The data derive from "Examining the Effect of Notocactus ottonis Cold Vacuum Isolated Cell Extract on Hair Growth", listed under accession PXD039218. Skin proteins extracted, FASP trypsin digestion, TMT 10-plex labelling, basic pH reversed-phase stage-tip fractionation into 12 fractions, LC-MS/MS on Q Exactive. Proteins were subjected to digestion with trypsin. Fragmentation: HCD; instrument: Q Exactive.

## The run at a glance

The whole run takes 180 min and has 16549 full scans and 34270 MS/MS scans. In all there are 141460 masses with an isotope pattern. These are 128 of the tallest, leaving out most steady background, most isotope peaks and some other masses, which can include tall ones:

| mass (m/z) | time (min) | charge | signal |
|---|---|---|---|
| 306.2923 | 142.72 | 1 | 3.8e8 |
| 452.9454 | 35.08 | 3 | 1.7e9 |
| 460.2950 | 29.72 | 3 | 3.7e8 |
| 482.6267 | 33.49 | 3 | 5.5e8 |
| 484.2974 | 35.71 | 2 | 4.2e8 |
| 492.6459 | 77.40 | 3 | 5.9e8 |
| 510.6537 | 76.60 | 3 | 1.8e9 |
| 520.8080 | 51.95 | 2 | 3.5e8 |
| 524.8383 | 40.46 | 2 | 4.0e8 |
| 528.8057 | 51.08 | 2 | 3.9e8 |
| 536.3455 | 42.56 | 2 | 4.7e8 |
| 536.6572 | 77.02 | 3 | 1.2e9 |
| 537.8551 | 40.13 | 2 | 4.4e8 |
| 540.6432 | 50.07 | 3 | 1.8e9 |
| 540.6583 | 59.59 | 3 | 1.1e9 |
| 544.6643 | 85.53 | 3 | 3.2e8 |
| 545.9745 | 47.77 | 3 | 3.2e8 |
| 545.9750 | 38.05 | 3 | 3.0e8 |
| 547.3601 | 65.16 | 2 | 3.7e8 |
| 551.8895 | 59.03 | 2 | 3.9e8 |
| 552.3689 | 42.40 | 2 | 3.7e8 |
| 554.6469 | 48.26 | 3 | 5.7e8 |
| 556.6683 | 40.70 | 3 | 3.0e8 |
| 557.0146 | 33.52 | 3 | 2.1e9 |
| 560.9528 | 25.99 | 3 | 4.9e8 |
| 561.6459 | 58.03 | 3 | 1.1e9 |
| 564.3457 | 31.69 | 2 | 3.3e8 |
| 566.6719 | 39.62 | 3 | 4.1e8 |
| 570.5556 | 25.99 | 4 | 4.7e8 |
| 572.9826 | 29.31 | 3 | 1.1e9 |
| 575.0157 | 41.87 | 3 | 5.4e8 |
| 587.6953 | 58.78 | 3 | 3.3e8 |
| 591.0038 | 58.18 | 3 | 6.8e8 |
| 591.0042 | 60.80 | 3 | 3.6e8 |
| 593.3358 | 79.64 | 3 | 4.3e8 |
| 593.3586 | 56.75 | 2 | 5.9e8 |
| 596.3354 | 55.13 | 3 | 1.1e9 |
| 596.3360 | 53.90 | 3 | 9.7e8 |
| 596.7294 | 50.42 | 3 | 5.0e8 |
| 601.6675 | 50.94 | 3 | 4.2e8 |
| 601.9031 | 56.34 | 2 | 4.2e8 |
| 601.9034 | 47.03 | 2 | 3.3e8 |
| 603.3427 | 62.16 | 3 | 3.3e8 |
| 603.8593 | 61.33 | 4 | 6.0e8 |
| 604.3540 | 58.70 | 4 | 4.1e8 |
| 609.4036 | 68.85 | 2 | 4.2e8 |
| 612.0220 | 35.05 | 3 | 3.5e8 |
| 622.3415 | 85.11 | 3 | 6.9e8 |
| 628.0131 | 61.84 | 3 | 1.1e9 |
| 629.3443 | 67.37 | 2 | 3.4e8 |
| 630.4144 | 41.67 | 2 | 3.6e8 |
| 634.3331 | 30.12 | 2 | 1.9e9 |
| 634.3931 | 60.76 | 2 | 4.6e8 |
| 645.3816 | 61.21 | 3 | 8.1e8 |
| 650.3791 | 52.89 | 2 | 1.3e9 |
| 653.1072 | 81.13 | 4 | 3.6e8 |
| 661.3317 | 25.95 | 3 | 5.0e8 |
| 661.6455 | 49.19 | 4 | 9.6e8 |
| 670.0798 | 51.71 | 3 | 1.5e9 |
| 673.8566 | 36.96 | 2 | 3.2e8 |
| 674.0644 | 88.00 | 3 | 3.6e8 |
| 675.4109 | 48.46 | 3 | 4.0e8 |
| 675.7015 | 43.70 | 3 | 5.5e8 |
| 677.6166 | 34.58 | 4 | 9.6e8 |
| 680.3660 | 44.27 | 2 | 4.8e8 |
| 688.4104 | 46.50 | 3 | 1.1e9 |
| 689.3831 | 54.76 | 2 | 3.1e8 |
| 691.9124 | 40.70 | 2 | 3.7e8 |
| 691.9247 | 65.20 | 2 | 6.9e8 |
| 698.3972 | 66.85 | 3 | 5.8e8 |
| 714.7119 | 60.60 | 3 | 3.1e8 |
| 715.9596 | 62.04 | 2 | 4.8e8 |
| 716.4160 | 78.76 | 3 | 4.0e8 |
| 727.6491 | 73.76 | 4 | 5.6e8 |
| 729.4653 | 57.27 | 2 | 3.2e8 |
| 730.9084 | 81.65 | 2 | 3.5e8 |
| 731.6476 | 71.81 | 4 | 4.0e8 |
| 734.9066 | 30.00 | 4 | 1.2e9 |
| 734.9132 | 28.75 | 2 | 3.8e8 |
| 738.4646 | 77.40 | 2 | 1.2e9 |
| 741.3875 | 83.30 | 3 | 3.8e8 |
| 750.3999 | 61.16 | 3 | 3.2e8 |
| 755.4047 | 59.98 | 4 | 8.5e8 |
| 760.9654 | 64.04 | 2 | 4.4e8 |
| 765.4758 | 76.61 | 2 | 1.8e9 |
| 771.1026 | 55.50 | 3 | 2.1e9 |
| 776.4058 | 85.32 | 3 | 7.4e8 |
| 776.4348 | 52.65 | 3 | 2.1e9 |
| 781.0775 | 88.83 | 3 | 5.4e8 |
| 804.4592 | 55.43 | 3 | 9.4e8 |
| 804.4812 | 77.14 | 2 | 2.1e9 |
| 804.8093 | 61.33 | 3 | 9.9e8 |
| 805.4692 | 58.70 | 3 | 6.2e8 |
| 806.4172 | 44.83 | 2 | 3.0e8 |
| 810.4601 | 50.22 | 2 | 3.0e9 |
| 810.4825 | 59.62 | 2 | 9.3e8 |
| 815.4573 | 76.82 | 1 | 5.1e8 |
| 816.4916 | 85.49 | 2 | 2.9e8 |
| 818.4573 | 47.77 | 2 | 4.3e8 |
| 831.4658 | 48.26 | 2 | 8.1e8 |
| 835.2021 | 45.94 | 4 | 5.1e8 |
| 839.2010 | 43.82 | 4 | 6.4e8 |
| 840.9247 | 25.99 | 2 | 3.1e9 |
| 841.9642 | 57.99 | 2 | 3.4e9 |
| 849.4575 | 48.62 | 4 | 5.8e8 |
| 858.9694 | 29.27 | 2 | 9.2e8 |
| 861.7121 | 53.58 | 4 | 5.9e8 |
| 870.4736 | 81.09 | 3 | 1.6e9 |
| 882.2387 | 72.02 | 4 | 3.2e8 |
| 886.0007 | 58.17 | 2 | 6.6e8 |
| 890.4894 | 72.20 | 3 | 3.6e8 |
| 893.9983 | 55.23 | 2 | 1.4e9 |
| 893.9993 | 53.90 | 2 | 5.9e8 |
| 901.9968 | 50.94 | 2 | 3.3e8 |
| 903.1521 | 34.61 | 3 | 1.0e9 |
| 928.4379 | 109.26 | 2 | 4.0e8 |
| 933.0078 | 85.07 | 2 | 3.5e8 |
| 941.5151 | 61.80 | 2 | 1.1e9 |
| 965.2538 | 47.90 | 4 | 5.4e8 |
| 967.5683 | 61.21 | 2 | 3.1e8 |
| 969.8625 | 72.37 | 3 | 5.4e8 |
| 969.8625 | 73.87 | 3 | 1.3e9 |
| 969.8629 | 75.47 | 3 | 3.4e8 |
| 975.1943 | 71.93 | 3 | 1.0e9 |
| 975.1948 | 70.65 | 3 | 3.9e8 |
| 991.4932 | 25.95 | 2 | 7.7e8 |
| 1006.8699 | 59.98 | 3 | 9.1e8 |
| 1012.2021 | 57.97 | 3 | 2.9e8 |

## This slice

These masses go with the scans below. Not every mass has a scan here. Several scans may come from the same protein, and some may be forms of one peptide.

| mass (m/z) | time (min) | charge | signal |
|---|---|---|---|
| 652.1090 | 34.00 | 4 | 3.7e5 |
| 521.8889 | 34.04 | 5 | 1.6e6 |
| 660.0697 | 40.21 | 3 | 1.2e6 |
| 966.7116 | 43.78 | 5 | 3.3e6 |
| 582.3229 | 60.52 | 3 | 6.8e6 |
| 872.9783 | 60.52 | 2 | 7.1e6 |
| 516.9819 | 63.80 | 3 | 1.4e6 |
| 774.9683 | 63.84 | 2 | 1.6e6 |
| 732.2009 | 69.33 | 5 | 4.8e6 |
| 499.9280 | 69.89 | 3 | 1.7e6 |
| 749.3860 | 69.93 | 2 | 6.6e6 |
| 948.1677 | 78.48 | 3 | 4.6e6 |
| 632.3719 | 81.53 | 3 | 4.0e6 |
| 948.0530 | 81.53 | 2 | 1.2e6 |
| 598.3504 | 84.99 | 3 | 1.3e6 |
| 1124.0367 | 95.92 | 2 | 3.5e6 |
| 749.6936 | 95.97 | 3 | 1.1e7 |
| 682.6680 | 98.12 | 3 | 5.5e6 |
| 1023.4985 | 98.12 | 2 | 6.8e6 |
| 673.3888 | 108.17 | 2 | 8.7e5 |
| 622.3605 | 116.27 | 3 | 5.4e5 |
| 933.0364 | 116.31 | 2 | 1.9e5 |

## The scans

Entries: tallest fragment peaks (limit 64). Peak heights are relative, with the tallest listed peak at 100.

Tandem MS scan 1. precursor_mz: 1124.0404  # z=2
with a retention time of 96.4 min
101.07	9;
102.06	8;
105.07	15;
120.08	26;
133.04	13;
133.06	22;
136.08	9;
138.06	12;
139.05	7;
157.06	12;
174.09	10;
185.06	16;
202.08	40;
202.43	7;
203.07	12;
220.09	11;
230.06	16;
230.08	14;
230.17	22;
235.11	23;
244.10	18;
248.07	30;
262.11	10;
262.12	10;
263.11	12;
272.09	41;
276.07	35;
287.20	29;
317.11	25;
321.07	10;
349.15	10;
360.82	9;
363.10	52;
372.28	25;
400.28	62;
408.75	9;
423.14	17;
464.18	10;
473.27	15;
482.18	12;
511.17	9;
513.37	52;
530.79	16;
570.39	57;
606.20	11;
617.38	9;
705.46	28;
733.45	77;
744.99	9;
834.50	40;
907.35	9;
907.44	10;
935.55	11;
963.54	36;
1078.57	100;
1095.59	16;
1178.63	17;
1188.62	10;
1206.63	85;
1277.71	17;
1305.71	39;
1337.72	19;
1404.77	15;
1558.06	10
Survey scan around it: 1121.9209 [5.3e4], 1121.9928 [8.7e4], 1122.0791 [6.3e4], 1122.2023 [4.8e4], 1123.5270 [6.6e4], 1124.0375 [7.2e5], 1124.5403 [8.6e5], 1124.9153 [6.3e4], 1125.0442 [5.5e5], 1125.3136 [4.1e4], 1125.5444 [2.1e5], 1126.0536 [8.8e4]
Best candidate: (tmt)-GILGYTEDQVVSC(cam)DFNSN (prob. 99%)
From: Glyceraldehyde-3-phosphate dehydrogenase (Gapdh, P16858, Mus musculus)
Assigned peaks:
ion	m/z
y1	133.06
y2	220.09
b1	287.20
b2	400.28
b3	513.37
b4	570.39
b5	733.45
b6	834.50
b7	963.54
b8	1078.57
b9	1206.63
b10	1305.71
b11	1404.77
y2-H2O	202.08
y2-NH3	203.07
y3-NH3	317.11
y4-NH3	464.18
b9-H2O	1188.62
a2	372.28
a5	705.46
a7	935.55
a9	1178.63
a10	1277.71
int SC(cam)-H2O	230.06
int DF-CO	235.11
int DQ	244.10
int SC(cam)	248.07
int FN	262.12
int DF	263.11
int C(cam)D	276.07
int FNS	349.15
int SC(cam)D	363.10
int C(cam)DF	423.14
imm Q	101.07
imm E	102.06
imm F	120.08
imm C(cam)	133.04
imm Y	136.08
tag ion	230.17

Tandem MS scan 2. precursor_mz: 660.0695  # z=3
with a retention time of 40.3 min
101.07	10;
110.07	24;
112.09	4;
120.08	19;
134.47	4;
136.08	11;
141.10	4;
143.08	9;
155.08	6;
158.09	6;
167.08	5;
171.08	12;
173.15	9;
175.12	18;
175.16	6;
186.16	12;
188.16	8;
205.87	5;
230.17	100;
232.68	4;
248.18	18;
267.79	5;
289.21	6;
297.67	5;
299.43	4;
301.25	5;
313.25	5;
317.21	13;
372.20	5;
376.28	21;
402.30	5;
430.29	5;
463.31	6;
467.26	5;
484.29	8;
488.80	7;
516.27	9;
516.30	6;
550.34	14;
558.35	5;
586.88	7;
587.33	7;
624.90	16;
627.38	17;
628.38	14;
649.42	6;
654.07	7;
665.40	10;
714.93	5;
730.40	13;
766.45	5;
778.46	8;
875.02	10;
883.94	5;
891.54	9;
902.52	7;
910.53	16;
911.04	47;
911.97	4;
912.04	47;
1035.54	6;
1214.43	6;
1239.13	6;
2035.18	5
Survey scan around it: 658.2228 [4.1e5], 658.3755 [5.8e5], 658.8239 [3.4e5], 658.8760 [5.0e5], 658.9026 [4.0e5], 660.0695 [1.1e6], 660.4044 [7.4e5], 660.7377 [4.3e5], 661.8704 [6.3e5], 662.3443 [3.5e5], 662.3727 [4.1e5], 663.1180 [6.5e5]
Best candidate: (tmt)-SLQGDK(tmt)LEVSSK(tmt) (prob. 99%)
From: Transforming growth factor-beta-induced protein ig-h3 (Tgfbi, P82198, Mus musculus)
Assigned peaks:
ion	m/z
y1	376.28
y2	463.31
y3	550.34
y4	649.42
y5	778.46
y6	891.54
y7++	624.90
b1	317.21
b2	430.29
b3	558.35
b5	730.40
b8++	665.40
b9++	714.93
y10-NH3++	766.45
a1	289.21
a2	402.30
precursor-H2O+++	654.07
imm Q	101.07
tag ion	230.17

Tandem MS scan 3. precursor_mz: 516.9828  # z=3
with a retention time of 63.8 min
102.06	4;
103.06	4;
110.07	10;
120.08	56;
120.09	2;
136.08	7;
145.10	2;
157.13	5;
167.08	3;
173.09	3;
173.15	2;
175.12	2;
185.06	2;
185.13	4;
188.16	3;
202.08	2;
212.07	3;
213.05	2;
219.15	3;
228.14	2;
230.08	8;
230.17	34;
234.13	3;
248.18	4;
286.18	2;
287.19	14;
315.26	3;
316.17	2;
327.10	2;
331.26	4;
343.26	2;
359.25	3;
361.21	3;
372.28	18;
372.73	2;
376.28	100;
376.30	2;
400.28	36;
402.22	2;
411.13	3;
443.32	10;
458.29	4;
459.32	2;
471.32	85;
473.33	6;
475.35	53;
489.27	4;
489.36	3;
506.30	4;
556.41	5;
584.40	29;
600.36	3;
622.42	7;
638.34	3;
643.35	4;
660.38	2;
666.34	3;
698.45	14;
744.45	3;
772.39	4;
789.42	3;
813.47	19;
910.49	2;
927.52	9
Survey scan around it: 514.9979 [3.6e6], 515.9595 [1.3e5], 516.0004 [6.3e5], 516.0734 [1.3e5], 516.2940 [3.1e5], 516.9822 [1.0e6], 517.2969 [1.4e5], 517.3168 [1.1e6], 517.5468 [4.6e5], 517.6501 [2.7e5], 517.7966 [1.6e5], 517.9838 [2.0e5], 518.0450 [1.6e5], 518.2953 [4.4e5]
Best candidate: (tmt)-GIALNDNFVK(tmt) (prob. 99%)
From: Glyceraldehyde-3-phosphate dehydrogenase (Gapdh, P16858, Mus musculus) (or a close relative)
Assigned peaks:
ion	m/z
y1	376.28
y2	475.35
y3	622.42
b1	287.19
b2	400.28
b3	471.32
b4	584.40
b5	698.45
b6	813.47
b7	927.52
y1-NH3	359.25
b7-NH3	910.49
a2	372.28
a3	443.32
a4	556.41
int IA-CO	157.13
int IA	185.13
int ND-CO	202.08
int LN	228.14
int ND	230.08
imm F	120.08
tag ion	230.17

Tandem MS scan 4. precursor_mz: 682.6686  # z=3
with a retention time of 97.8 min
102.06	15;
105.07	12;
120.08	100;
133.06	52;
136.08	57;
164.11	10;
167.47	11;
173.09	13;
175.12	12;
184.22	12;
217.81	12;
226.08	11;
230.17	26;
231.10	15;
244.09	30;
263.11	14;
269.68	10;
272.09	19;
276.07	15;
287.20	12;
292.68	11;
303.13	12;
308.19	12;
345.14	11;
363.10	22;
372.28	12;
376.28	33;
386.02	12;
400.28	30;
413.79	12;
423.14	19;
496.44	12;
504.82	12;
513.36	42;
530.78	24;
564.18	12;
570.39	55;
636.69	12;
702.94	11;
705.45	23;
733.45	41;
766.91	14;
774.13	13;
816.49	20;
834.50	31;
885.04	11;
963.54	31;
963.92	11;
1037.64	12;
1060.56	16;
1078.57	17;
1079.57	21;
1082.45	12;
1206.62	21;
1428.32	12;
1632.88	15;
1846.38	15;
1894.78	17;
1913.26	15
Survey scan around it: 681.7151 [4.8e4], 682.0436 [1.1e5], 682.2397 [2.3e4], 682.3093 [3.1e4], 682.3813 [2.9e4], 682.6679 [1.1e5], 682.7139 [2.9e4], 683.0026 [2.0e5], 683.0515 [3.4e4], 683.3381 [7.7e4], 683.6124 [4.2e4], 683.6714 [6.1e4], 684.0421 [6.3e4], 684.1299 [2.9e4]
Compared with scan 1, the neutral mass is about 201.08 Da lighter. Recurring here: scan 1's b3, b4, b5, b6, b7, b8, b9 and y1.
Best candidate: (tmt)-GILGYTEDQVVSC(cam)DFN (prob. 99%)
From: Glyceraldehyde-3-phosphate dehydrogenase (Gapdh, P16858, Mus musculus)
Assigned peaks:
ion	m/z
y1	133.06
b1	287.20
b2	400.28
b3	513.36
b4	570.39
b5	733.45
b6	834.50
b7	963.54
b8	1078.57
b9	1206.62
y2-NH3	263.11
b6-H2O	816.49
b8-H2O	1060.56
a2	372.28
a5	705.45
int TE	231.10
int DQ	244.09
int C(cam)D	276.07
int SC(cam)D	363.10
int C(cam)DF	423.14
imm E	102.06
imm F	120.08
imm Y	136.08
tag ion	230.17
b8 M+1	1079.57

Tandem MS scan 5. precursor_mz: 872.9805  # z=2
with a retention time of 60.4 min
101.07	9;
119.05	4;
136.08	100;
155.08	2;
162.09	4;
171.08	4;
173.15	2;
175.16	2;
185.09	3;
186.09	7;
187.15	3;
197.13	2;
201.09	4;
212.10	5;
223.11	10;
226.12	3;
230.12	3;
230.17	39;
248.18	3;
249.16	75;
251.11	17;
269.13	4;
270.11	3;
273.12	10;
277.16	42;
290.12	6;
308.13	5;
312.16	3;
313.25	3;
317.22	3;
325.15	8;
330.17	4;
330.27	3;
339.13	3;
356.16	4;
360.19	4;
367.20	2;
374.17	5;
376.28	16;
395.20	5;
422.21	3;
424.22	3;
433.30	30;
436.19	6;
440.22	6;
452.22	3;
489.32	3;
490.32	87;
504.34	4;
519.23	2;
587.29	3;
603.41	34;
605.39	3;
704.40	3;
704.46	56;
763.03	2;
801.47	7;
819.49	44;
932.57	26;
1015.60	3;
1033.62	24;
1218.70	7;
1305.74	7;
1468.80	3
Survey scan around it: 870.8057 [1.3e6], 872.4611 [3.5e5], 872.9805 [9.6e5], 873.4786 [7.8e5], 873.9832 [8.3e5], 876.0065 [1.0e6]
Best candidate: YLYSGQTLDTLGGK(tmt) (prob. 99%)
From: Transforming growth factor-beta-induced protein ig-h3 (Tgfbi, P82198, Mus musculus)
Assigned peaks:
ion	m/z
y1	376.28
y2	433.30
y3	490.32
y4	603.41
y5	704.46
y6	819.49
y7	932.57
y8	1033.62
y10	1218.70
y11	1305.74
y12	1468.80
b2	277.16
b3	440.22
y6-H2O	801.47
y8-H2O	1015.60
b3-H2O	422.21
a2	249.16
int GQ	186.09
int QT-H2O	212.10
int YS-CO	223.11
int QT	230.12
int YS	251.11
int SGQ	273.12
int YSG-H2O	290.12
int YSG	308.13
int TLD-H2O	312.16
int TLD	330.17
int SGQT	374.17
int YSGQ	436.19
imm Q	101.07
imm Y	136.08
tag ion	230.17

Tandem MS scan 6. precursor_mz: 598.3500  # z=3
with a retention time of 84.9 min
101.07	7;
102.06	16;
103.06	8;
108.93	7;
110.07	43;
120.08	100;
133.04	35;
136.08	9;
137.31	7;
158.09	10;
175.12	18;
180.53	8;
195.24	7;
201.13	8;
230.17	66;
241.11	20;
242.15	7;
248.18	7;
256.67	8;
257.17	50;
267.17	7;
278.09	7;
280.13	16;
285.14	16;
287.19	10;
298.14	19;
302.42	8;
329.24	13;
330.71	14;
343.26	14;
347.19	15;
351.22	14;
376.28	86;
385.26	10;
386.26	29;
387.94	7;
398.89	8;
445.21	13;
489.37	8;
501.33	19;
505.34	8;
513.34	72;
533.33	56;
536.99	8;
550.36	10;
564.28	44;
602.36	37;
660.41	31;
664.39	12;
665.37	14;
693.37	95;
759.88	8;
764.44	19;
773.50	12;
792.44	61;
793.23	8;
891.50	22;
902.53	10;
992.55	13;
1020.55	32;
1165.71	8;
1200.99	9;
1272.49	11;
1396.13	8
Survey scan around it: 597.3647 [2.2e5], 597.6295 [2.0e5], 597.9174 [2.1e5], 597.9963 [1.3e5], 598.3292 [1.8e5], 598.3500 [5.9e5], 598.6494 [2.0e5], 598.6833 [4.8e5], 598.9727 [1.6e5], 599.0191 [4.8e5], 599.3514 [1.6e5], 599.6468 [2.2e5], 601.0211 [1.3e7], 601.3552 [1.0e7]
Best candidate: (tmt)-GVFC(cam)VVEIFHK(tmt) (prob. 99%)
From: Trichohyalin-like protein 1 (Tchhl1, Q9D3P1, Mus musculus)
Assigned peaks:
ion	m/z
y1	376.28
y2	513.34
y2++	257.17
y3	660.41
y3++	330.71
y4	773.50
y5	902.53
b1	287.19
b2	386.26
b3	533.33
b4	693.37
b5	792.44
b6	891.50
b7	1020.55
a3	505.34
a4	665.37
a5	764.44
a7	992.55
int FH	285.14
imm E	102.06
imm H	110.07
imm F	120.08
imm C(cam)	133.04
tag ion	230.17

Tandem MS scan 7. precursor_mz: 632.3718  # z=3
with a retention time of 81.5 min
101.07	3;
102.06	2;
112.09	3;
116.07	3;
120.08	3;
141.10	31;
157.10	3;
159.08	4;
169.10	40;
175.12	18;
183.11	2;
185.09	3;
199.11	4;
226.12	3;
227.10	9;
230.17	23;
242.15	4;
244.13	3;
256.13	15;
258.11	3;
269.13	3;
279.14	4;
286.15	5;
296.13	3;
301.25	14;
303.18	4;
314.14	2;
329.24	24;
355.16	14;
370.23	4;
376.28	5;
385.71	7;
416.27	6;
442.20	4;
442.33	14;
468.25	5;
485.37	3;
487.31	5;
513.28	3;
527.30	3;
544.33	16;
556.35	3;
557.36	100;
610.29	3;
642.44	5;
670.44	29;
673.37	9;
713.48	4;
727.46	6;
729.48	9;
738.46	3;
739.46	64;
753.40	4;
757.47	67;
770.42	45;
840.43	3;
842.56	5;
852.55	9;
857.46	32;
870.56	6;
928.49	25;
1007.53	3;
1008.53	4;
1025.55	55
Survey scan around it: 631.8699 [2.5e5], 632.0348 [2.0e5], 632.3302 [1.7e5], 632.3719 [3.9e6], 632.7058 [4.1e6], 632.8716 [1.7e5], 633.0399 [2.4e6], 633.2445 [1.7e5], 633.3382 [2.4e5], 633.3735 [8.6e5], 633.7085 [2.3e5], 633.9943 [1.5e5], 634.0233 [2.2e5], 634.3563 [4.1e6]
Best candidate: (tmt)-VLDISIPASPEQIQR (prob. 99%)
From: Laminin subunit beta-2 (Lamb2, Q61292, Mus musculus)
Assigned peaks:
ion	m/z
y1	175.12
y2	303.18
y3	416.27
y4	544.33
y5	673.37
y6	770.42
y6++	385.71
y7	857.46
y8	928.49
y9	1025.55
y9++	513.28
b1	329.24
b2	442.33
b3	557.36
b4	670.44
b5	757.47
b6	870.56
y2-NH3	286.15
y4-NH3	527.30
y6-NH3	753.40
y7-NH3	840.43
y9-H2O	1007.53
b5-H2O	739.46
b6-H2O	852.55
a1	301.25
a4	642.44
a5	729.48
a6	842.56
int PA-CO	141.10
int SP-CO	157.10
int AS	159.08
int PA	169.10
int SP	185.09
int PE-CO	199.11
int PE	227.10
int QI	242.15
int PAS	256.13
int EQ	258.11
int SPE-H2O	296.13
int SPE	314.14
int PEQ	355.16
int SPEQ	442.20
int PEQI	468.25
int PASPEQ	610.29
imm Q	101.07
imm E	102.06
imm R-NH3	112.09
tag ion	230.17

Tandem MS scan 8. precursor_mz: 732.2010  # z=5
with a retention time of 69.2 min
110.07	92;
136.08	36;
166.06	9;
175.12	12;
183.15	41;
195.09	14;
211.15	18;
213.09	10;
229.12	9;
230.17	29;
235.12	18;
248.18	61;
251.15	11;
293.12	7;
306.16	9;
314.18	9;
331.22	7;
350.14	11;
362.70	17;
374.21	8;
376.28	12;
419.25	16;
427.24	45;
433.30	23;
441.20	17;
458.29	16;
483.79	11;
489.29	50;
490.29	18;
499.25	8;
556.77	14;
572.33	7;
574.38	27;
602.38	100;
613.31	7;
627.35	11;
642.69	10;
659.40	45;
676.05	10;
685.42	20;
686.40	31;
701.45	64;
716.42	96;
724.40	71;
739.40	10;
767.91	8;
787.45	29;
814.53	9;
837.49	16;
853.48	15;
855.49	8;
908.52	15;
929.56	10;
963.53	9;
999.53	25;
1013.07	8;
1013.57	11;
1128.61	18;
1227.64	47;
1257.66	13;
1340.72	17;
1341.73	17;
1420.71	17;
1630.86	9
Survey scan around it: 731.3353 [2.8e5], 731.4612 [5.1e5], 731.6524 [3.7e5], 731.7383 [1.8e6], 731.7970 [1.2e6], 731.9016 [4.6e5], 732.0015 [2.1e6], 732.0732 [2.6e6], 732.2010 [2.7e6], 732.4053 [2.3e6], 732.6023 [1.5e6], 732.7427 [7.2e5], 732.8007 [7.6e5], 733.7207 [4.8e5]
Best candidate: (tmt)-TTGIVETHFTFK(tmt)ELYFK(tmt)M(ox)FDVGGQ(deam)R with an M+1 precursor (prob. 35%) / (tmt)-TTGIVETHFTFK(tmt)ELYFK(tmt)M(ox)FDVGGQR with an M+2 precursor (prob. 15%)
A deamidated peptide is hard to tell from a heavier isotope of the unmodified one.
From: Guanine nucleotide-binding protein G(i) subunit alpha-3 (Gnai3, Q9DC51, Mus musculus), if the peptide is right
Assigned peaks under the best match:
ion	m/z
y1	175.12
b1	331.22
b3	489.29
b4	602.38
b5	701.45
a4	574.38
imm H	110.07
imm Y	136.08
tag ion	230.17

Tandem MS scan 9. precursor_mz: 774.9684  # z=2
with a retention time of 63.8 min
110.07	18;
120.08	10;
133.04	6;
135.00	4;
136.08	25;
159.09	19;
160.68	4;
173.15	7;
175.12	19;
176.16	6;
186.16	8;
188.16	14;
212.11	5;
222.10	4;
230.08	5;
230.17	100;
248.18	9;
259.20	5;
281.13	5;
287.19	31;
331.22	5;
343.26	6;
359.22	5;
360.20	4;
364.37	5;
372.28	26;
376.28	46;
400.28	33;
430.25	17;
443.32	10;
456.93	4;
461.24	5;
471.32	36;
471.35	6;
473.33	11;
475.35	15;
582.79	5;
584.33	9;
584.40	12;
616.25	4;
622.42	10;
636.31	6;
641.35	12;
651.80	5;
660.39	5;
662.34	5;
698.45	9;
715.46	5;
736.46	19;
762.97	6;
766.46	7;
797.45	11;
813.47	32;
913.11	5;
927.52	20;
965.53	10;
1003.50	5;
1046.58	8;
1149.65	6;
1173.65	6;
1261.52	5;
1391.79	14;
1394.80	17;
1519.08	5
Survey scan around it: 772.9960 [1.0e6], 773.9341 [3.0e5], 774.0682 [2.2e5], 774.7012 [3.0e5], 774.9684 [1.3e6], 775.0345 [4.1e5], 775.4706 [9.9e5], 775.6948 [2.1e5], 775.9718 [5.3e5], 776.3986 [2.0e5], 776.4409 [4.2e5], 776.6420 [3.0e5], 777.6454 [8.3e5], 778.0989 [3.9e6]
The same neutral mass as scan 3, in a different charge state and at about the same time. The peaks in common include that scan's b3, b4, b5, b6, b7, y1, y2 and y3.
Best candidate: (tmt)-GIALNDNFVK(tmt) (prob. 99%)
From: Glyceraldehyde-3-phosphate dehydrogenase (Gapdh, P16858, Mus musculus) (or a close relative)
Assigned peaks:
ion	m/z
y1	376.28
y2	475.35
y3	622.42
y4	736.46
y6	965.53
y8	1149.65
b1	287.19
b2	400.28
b3	471.32
b4	584.40
b5	698.45
b6	813.47
b7	927.52
b9	1173.65
a1	259.20
a2	372.28
a3	443.32
precursor-NH3++	766.46
int ND	230.08
imm F	120.08
tag ion	230.17

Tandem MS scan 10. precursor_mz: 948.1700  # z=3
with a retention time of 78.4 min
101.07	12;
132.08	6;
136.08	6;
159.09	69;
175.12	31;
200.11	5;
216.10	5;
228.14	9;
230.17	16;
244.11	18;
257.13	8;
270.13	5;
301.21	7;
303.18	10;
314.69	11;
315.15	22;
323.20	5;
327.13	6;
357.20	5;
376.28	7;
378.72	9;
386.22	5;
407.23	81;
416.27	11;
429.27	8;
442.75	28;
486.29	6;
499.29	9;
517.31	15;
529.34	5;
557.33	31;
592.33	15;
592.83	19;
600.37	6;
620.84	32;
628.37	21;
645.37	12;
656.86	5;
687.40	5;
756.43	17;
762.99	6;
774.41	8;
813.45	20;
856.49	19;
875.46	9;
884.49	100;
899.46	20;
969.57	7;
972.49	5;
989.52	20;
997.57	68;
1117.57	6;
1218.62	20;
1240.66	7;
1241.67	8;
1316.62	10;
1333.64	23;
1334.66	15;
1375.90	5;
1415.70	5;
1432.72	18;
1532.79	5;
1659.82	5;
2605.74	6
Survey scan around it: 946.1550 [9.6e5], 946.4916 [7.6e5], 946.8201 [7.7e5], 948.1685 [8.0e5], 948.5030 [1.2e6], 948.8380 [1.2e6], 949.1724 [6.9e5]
Best candidate: (tmt)-AQGAAQGAIWGAVVDTQNTEQTLQR (prob. 99%)
From: Laminin subunit beta-2 (Lamb2, Q61292, Mus musculus)
Assigned peaks:
ion	m/z
y1	175.12
y2	303.18
y3	416.27
y4	517.31
y5	645.37
y6	774.41
y7	875.46
y8	989.52
y9	1117.57
y10	1218.62
y11	1333.64
y12	1432.72
b1	301.21
b2	429.27
b3	486.29
b4	557.33
b5	628.37
b6	756.43
b7	813.45
b8	884.49
b9	997.57
y8-NH3	972.49
y11-NH3	1316.62
y12-NH3	1415.70
a4	529.34
a5	600.37
a8	856.49
a9	969.57
int AQ	200.11
int NT	216.10
int GAV	228.14
int WG	244.11
int QGA	257.13
int WGA	315.15
int IWG	357.20
imm Q	101.07
imm W	159.09
tag ion	230.17

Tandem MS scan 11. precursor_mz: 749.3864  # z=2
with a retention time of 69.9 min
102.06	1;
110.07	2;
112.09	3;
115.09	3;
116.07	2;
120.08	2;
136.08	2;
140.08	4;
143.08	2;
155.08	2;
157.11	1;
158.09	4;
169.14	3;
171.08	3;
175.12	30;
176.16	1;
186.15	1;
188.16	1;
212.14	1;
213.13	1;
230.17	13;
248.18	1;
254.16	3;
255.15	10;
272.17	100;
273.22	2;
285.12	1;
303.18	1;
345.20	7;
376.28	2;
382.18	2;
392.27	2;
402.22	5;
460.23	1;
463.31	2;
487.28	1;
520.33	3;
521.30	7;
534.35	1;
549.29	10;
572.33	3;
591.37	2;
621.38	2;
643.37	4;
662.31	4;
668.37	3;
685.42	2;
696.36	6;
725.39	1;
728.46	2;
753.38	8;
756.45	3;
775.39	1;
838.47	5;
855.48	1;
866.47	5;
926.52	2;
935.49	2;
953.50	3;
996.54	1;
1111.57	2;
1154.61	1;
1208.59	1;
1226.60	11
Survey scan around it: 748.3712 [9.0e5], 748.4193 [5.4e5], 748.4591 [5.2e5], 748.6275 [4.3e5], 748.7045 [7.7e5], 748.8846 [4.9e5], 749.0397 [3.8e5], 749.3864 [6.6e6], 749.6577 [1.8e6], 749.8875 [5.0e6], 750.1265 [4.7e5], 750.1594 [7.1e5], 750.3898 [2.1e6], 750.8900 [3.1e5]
Best candidate: (tmt)-DGFFGLSASDPR (prob. 99%)
From: Laminin subunit beta-2 (Lamb2, Q61292, Mus musculus)
Assigned peaks:
ion	m/z
y1	175.12
y2	272.17
b1	345.20
b2	402.22
b3	549.29
b4	696.36
b5	753.38
b6	866.47
b7	953.50
b9	1111.57
b10	1226.60
y1-H2O	157.11
y1-NH3	158.09
y2-H2O	254.16
y2-NH3	255.15
b7-H2O	935.49
b10-H2O	1208.59
a3	521.30
a4	668.37
a5	725.39
a6	838.47
imm R-NH3	112.09
imm F	120.08
tag ion	230.17

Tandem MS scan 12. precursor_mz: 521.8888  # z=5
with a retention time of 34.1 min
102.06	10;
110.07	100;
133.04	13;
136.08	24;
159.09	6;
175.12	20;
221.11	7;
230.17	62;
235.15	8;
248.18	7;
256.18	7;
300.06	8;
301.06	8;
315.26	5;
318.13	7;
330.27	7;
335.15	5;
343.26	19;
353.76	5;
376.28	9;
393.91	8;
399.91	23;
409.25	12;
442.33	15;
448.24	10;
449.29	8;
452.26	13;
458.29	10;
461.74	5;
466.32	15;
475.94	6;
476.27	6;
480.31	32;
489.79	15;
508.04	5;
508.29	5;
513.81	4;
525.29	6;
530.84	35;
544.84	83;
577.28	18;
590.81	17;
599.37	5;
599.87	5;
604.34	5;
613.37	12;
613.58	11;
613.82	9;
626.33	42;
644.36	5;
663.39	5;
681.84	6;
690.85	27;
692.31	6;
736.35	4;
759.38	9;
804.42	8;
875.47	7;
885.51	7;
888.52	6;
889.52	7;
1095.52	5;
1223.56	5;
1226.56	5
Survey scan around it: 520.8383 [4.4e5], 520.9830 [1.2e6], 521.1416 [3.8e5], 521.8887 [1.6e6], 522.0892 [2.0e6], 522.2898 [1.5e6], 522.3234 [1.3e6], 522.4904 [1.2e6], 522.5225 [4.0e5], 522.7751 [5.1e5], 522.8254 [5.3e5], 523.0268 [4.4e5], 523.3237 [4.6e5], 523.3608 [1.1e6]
Best candidate: (tmt)-LVC(cam)K(tmt)EHEAMK(tmt)DELC(cam)R (prob. 99%)
From: Microfibrillar-associated protein 5 (Mfap5, Q9QZJ6, Mus musculus)
Assigned peaks:
ion	m/z
y1	175.12
y2	335.15
y3	448.24
y4	577.28
y5	692.31
y6++	525.29
y7++	590.81
y8++	626.33
y9++	690.85
y10++	759.38
b1	343.26
b2	442.33
b4++	480.31
b5++	544.84
b6++	613.37
b6+++	409.25
b7+++	452.26
b8+++	475.94
y2-NH3	318.13
y9-H2O++	681.84
a1	315.26
int MK(tmt)D	604.34
imm E	102.06
imm H	110.07
imm C(cam)	133.04
tag ion	230.17
b8+++ M+1	476.27

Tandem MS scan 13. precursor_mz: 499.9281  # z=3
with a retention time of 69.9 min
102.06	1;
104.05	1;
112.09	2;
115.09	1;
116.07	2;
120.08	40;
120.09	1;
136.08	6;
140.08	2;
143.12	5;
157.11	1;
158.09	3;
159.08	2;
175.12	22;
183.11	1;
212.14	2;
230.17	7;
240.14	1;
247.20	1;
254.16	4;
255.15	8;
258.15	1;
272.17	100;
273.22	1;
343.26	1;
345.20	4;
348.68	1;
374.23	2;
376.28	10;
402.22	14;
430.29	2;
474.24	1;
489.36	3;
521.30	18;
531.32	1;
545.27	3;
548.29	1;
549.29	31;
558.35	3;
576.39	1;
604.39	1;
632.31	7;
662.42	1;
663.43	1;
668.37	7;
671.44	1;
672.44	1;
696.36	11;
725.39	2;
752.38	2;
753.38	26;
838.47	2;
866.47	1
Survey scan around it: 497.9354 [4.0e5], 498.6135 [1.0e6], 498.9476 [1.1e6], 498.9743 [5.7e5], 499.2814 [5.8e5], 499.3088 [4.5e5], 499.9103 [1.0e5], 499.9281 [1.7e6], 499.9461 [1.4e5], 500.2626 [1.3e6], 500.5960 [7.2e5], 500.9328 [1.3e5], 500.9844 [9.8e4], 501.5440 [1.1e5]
Same neutral mass as scan 11, in a different charge state and at about the same time. Shared peaks include scan 11's b1, b2, b3, b4, b5, b6, y1 and y2.
Best candidate: (tmt)-DGFFGLSASDPR (prob. 99%)
From: Laminin subunit beta-2 (Lamb2, Q61292, Mus musculus)
Assigned peaks:
ion	m/z
y1	175.12
y2	272.17
y4	474.24
y5	545.27
y6	632.31
b1	345.20
b2	402.22
b3	549.29
b4	696.36
b5	753.38
b6	866.47
y1-H2O	157.11
y1-NH3	158.09
y2-H2O	254.16
y2-NH3	255.15
a2	374.23
a3	521.30
a4	668.37
a5	725.39
a6	838.47
int SA	159.08
int GLS-H2O	240.14
int GLS	258.15
imm R-NH3	112.09
imm F	120.08
tag ion	230.17

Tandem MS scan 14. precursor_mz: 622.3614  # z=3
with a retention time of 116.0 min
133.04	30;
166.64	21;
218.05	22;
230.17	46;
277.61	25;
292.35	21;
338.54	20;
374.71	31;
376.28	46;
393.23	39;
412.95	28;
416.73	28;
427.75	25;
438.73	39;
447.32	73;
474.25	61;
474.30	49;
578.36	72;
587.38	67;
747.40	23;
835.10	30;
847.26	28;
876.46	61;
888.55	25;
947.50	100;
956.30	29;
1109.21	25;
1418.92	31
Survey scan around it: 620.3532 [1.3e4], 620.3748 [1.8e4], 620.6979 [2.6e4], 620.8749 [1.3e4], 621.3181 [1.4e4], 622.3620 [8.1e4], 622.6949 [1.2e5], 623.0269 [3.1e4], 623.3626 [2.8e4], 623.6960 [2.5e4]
Best candidate: (tmt)-MLLC(cam)EAVAAVMAK(tmt) (prob. 99%)
From: Arginine--tRNA ligase, cytoplasmic (Rars1, Q9D0I9, Mus musculus)
Assigned peaks:
ion	m/z
y1	376.28
y2	447.32
y3	578.36
b2	474.30
b3	587.38
b5	876.46
b6	947.50
imm C(cam)	133.04
tag ion	230.17

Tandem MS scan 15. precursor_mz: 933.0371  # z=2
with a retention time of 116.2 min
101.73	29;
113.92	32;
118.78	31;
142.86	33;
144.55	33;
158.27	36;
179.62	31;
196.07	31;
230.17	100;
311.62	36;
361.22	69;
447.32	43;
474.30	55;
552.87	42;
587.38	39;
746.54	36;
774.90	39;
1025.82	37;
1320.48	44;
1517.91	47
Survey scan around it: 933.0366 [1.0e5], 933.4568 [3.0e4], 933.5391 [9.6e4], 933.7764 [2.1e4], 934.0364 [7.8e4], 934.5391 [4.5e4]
Same neutral mass as scan 14, at another charge and at about the same time. Shared peaks include scan 14's b2, b3 and y2.
Best candidate: (tmt)-MLLC(cam)EAVAAVMAK(tmt) (prob. 90%)
From: Arginine--tRNA ligase, cytoplasmic (Rars1, Q9D0I9, Mus musculus)
Assigned peaks:
ion	m/z
y2	447.32
b1	361.22
b2	474.30
b3	587.38
tag ion	230.17

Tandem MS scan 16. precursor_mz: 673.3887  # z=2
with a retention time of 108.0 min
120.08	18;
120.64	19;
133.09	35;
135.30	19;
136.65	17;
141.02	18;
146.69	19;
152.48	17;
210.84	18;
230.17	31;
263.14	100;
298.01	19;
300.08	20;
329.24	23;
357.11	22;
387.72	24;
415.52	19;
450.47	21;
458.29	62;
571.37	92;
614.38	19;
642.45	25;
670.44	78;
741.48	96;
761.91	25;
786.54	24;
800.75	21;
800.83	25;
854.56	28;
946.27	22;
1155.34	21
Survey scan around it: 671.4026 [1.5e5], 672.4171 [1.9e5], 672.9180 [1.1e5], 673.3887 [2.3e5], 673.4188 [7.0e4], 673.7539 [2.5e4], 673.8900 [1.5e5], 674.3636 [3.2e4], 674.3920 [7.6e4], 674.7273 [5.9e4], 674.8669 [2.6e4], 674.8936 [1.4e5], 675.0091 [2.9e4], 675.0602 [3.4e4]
Best candidate: (tmt)-VEIVAINDPF (prob. 99%)
From: Glyceraldehyde-3-phosphate dehydrogenase (Gapdh, P16858, Mus musculus)
Assigned peaks:
ion	m/z
y2	263.14
b1	329.24
b2	458.29
b3	571.37
b4	670.44
b5	741.48
b6	854.56
a4	642.45
imm F	120.08
tag ion	230.17

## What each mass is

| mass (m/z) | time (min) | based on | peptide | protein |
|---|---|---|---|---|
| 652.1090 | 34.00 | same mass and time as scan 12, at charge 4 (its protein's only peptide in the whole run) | (tmt)-LVC(cam)K(tmt)EHEAMK(tmt)DELC(cam)R | Mfap5 (rests on one peptide) |
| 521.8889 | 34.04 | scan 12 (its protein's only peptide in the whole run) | (tmt)-LVC(cam)K(tmt)EHEAMK(tmt)DELC(cam)R | Mfap5 (rests on one peptide) |
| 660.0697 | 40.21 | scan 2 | (tmt)-SLQGDK(tmt)LEVSSK(tmt) | Tgfbi |
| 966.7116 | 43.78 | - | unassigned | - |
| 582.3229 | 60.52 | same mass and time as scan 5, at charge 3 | YLYSGQTLDTLGGK(tmt) | Tgfbi |
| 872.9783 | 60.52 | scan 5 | YLYSGQTLDTLGGK(tmt) | Tgfbi |
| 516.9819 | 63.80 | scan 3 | (tmt)-GIALNDNFVK(tmt) | Gapdh (or a close relative) |
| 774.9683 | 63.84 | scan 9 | (tmt)-GIALNDNFVK(tmt) | Gapdh (or a close relative) |
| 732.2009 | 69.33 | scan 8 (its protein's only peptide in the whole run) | (tmt)-TTGIVETHFTFK(tmt)ELYFK(tmt)M(ox)FDVGGQ(deam)R with an M+1 precursor (only a guess) | Gnai3, if the peptide is right (rests on one peptide) |
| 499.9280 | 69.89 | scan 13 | (tmt)-DGFFGLSASDPR | Lamb2 |
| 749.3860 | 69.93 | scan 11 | (tmt)-DGFFGLSASDPR | Lamb2 |
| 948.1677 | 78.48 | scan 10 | (tmt)-AQGAAQGAIWGAVVDTQNTEQTLQR | Lamb2 |
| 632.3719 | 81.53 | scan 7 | (tmt)-VLDISIPASPEQIQR | Lamb2 |
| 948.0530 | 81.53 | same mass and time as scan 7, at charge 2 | (tmt)-VLDISIPASPEQIQR | Lamb2 |
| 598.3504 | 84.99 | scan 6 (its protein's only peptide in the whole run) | (tmt)-GVFC(cam)VVEIFHK(tmt) | Tchhl1 (rests on one peptide) |
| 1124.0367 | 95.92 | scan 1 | (tmt)-GILGYTEDQVVSC(cam)DFNSN | Gapdh |
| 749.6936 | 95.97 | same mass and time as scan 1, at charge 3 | (tmt)-GILGYTEDQVVSC(cam)DFNSN | Gapdh |
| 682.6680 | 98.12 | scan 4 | (tmt)-GILGYTEDQVVSC(cam)DFN | Gapdh |
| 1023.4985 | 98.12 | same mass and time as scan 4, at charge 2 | (tmt)-GILGYTEDQVVSC(cam)DFN | Gapdh |
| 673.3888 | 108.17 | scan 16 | (tmt)-VEIVAINDPF | Gapdh |
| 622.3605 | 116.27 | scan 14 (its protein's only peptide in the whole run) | (tmt)-MLLC(cam)EAVAAVMAK(tmt) | Rars1 (rests on one peptide) |
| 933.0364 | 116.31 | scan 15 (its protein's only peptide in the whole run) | (tmt)-MLLC(cam)EAVAAVMAK(tmt) | Rars1 (rests on one peptide) |

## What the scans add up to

- Scans 1, 3, 4, 9 and 16: 4 peptides of Glyceraldehyde-3-phosphate dehydrogenase (Gapdh, P16858, Mus musculus). These scans cover residues 26-35, 270-287 and 298-307 of its 333 residues. 1 of the peptides could also come from a close relative.
- Scans 2 and 5: 2 peptides of Transforming growth factor-beta-induced protein ig-h3 (Tgfbi, P82198, Mus musculus). These scans cover residues 448-461 and 591-602 of its 683 residues.
- Scans 7, 10, 11 and 13: 3 peptides of Laminin subunit beta-2 (Lamb2, Q61292, Mus musculus). These scans cover residues 457-468, 1541-1555 and 1618-1642 of its 1799 residues.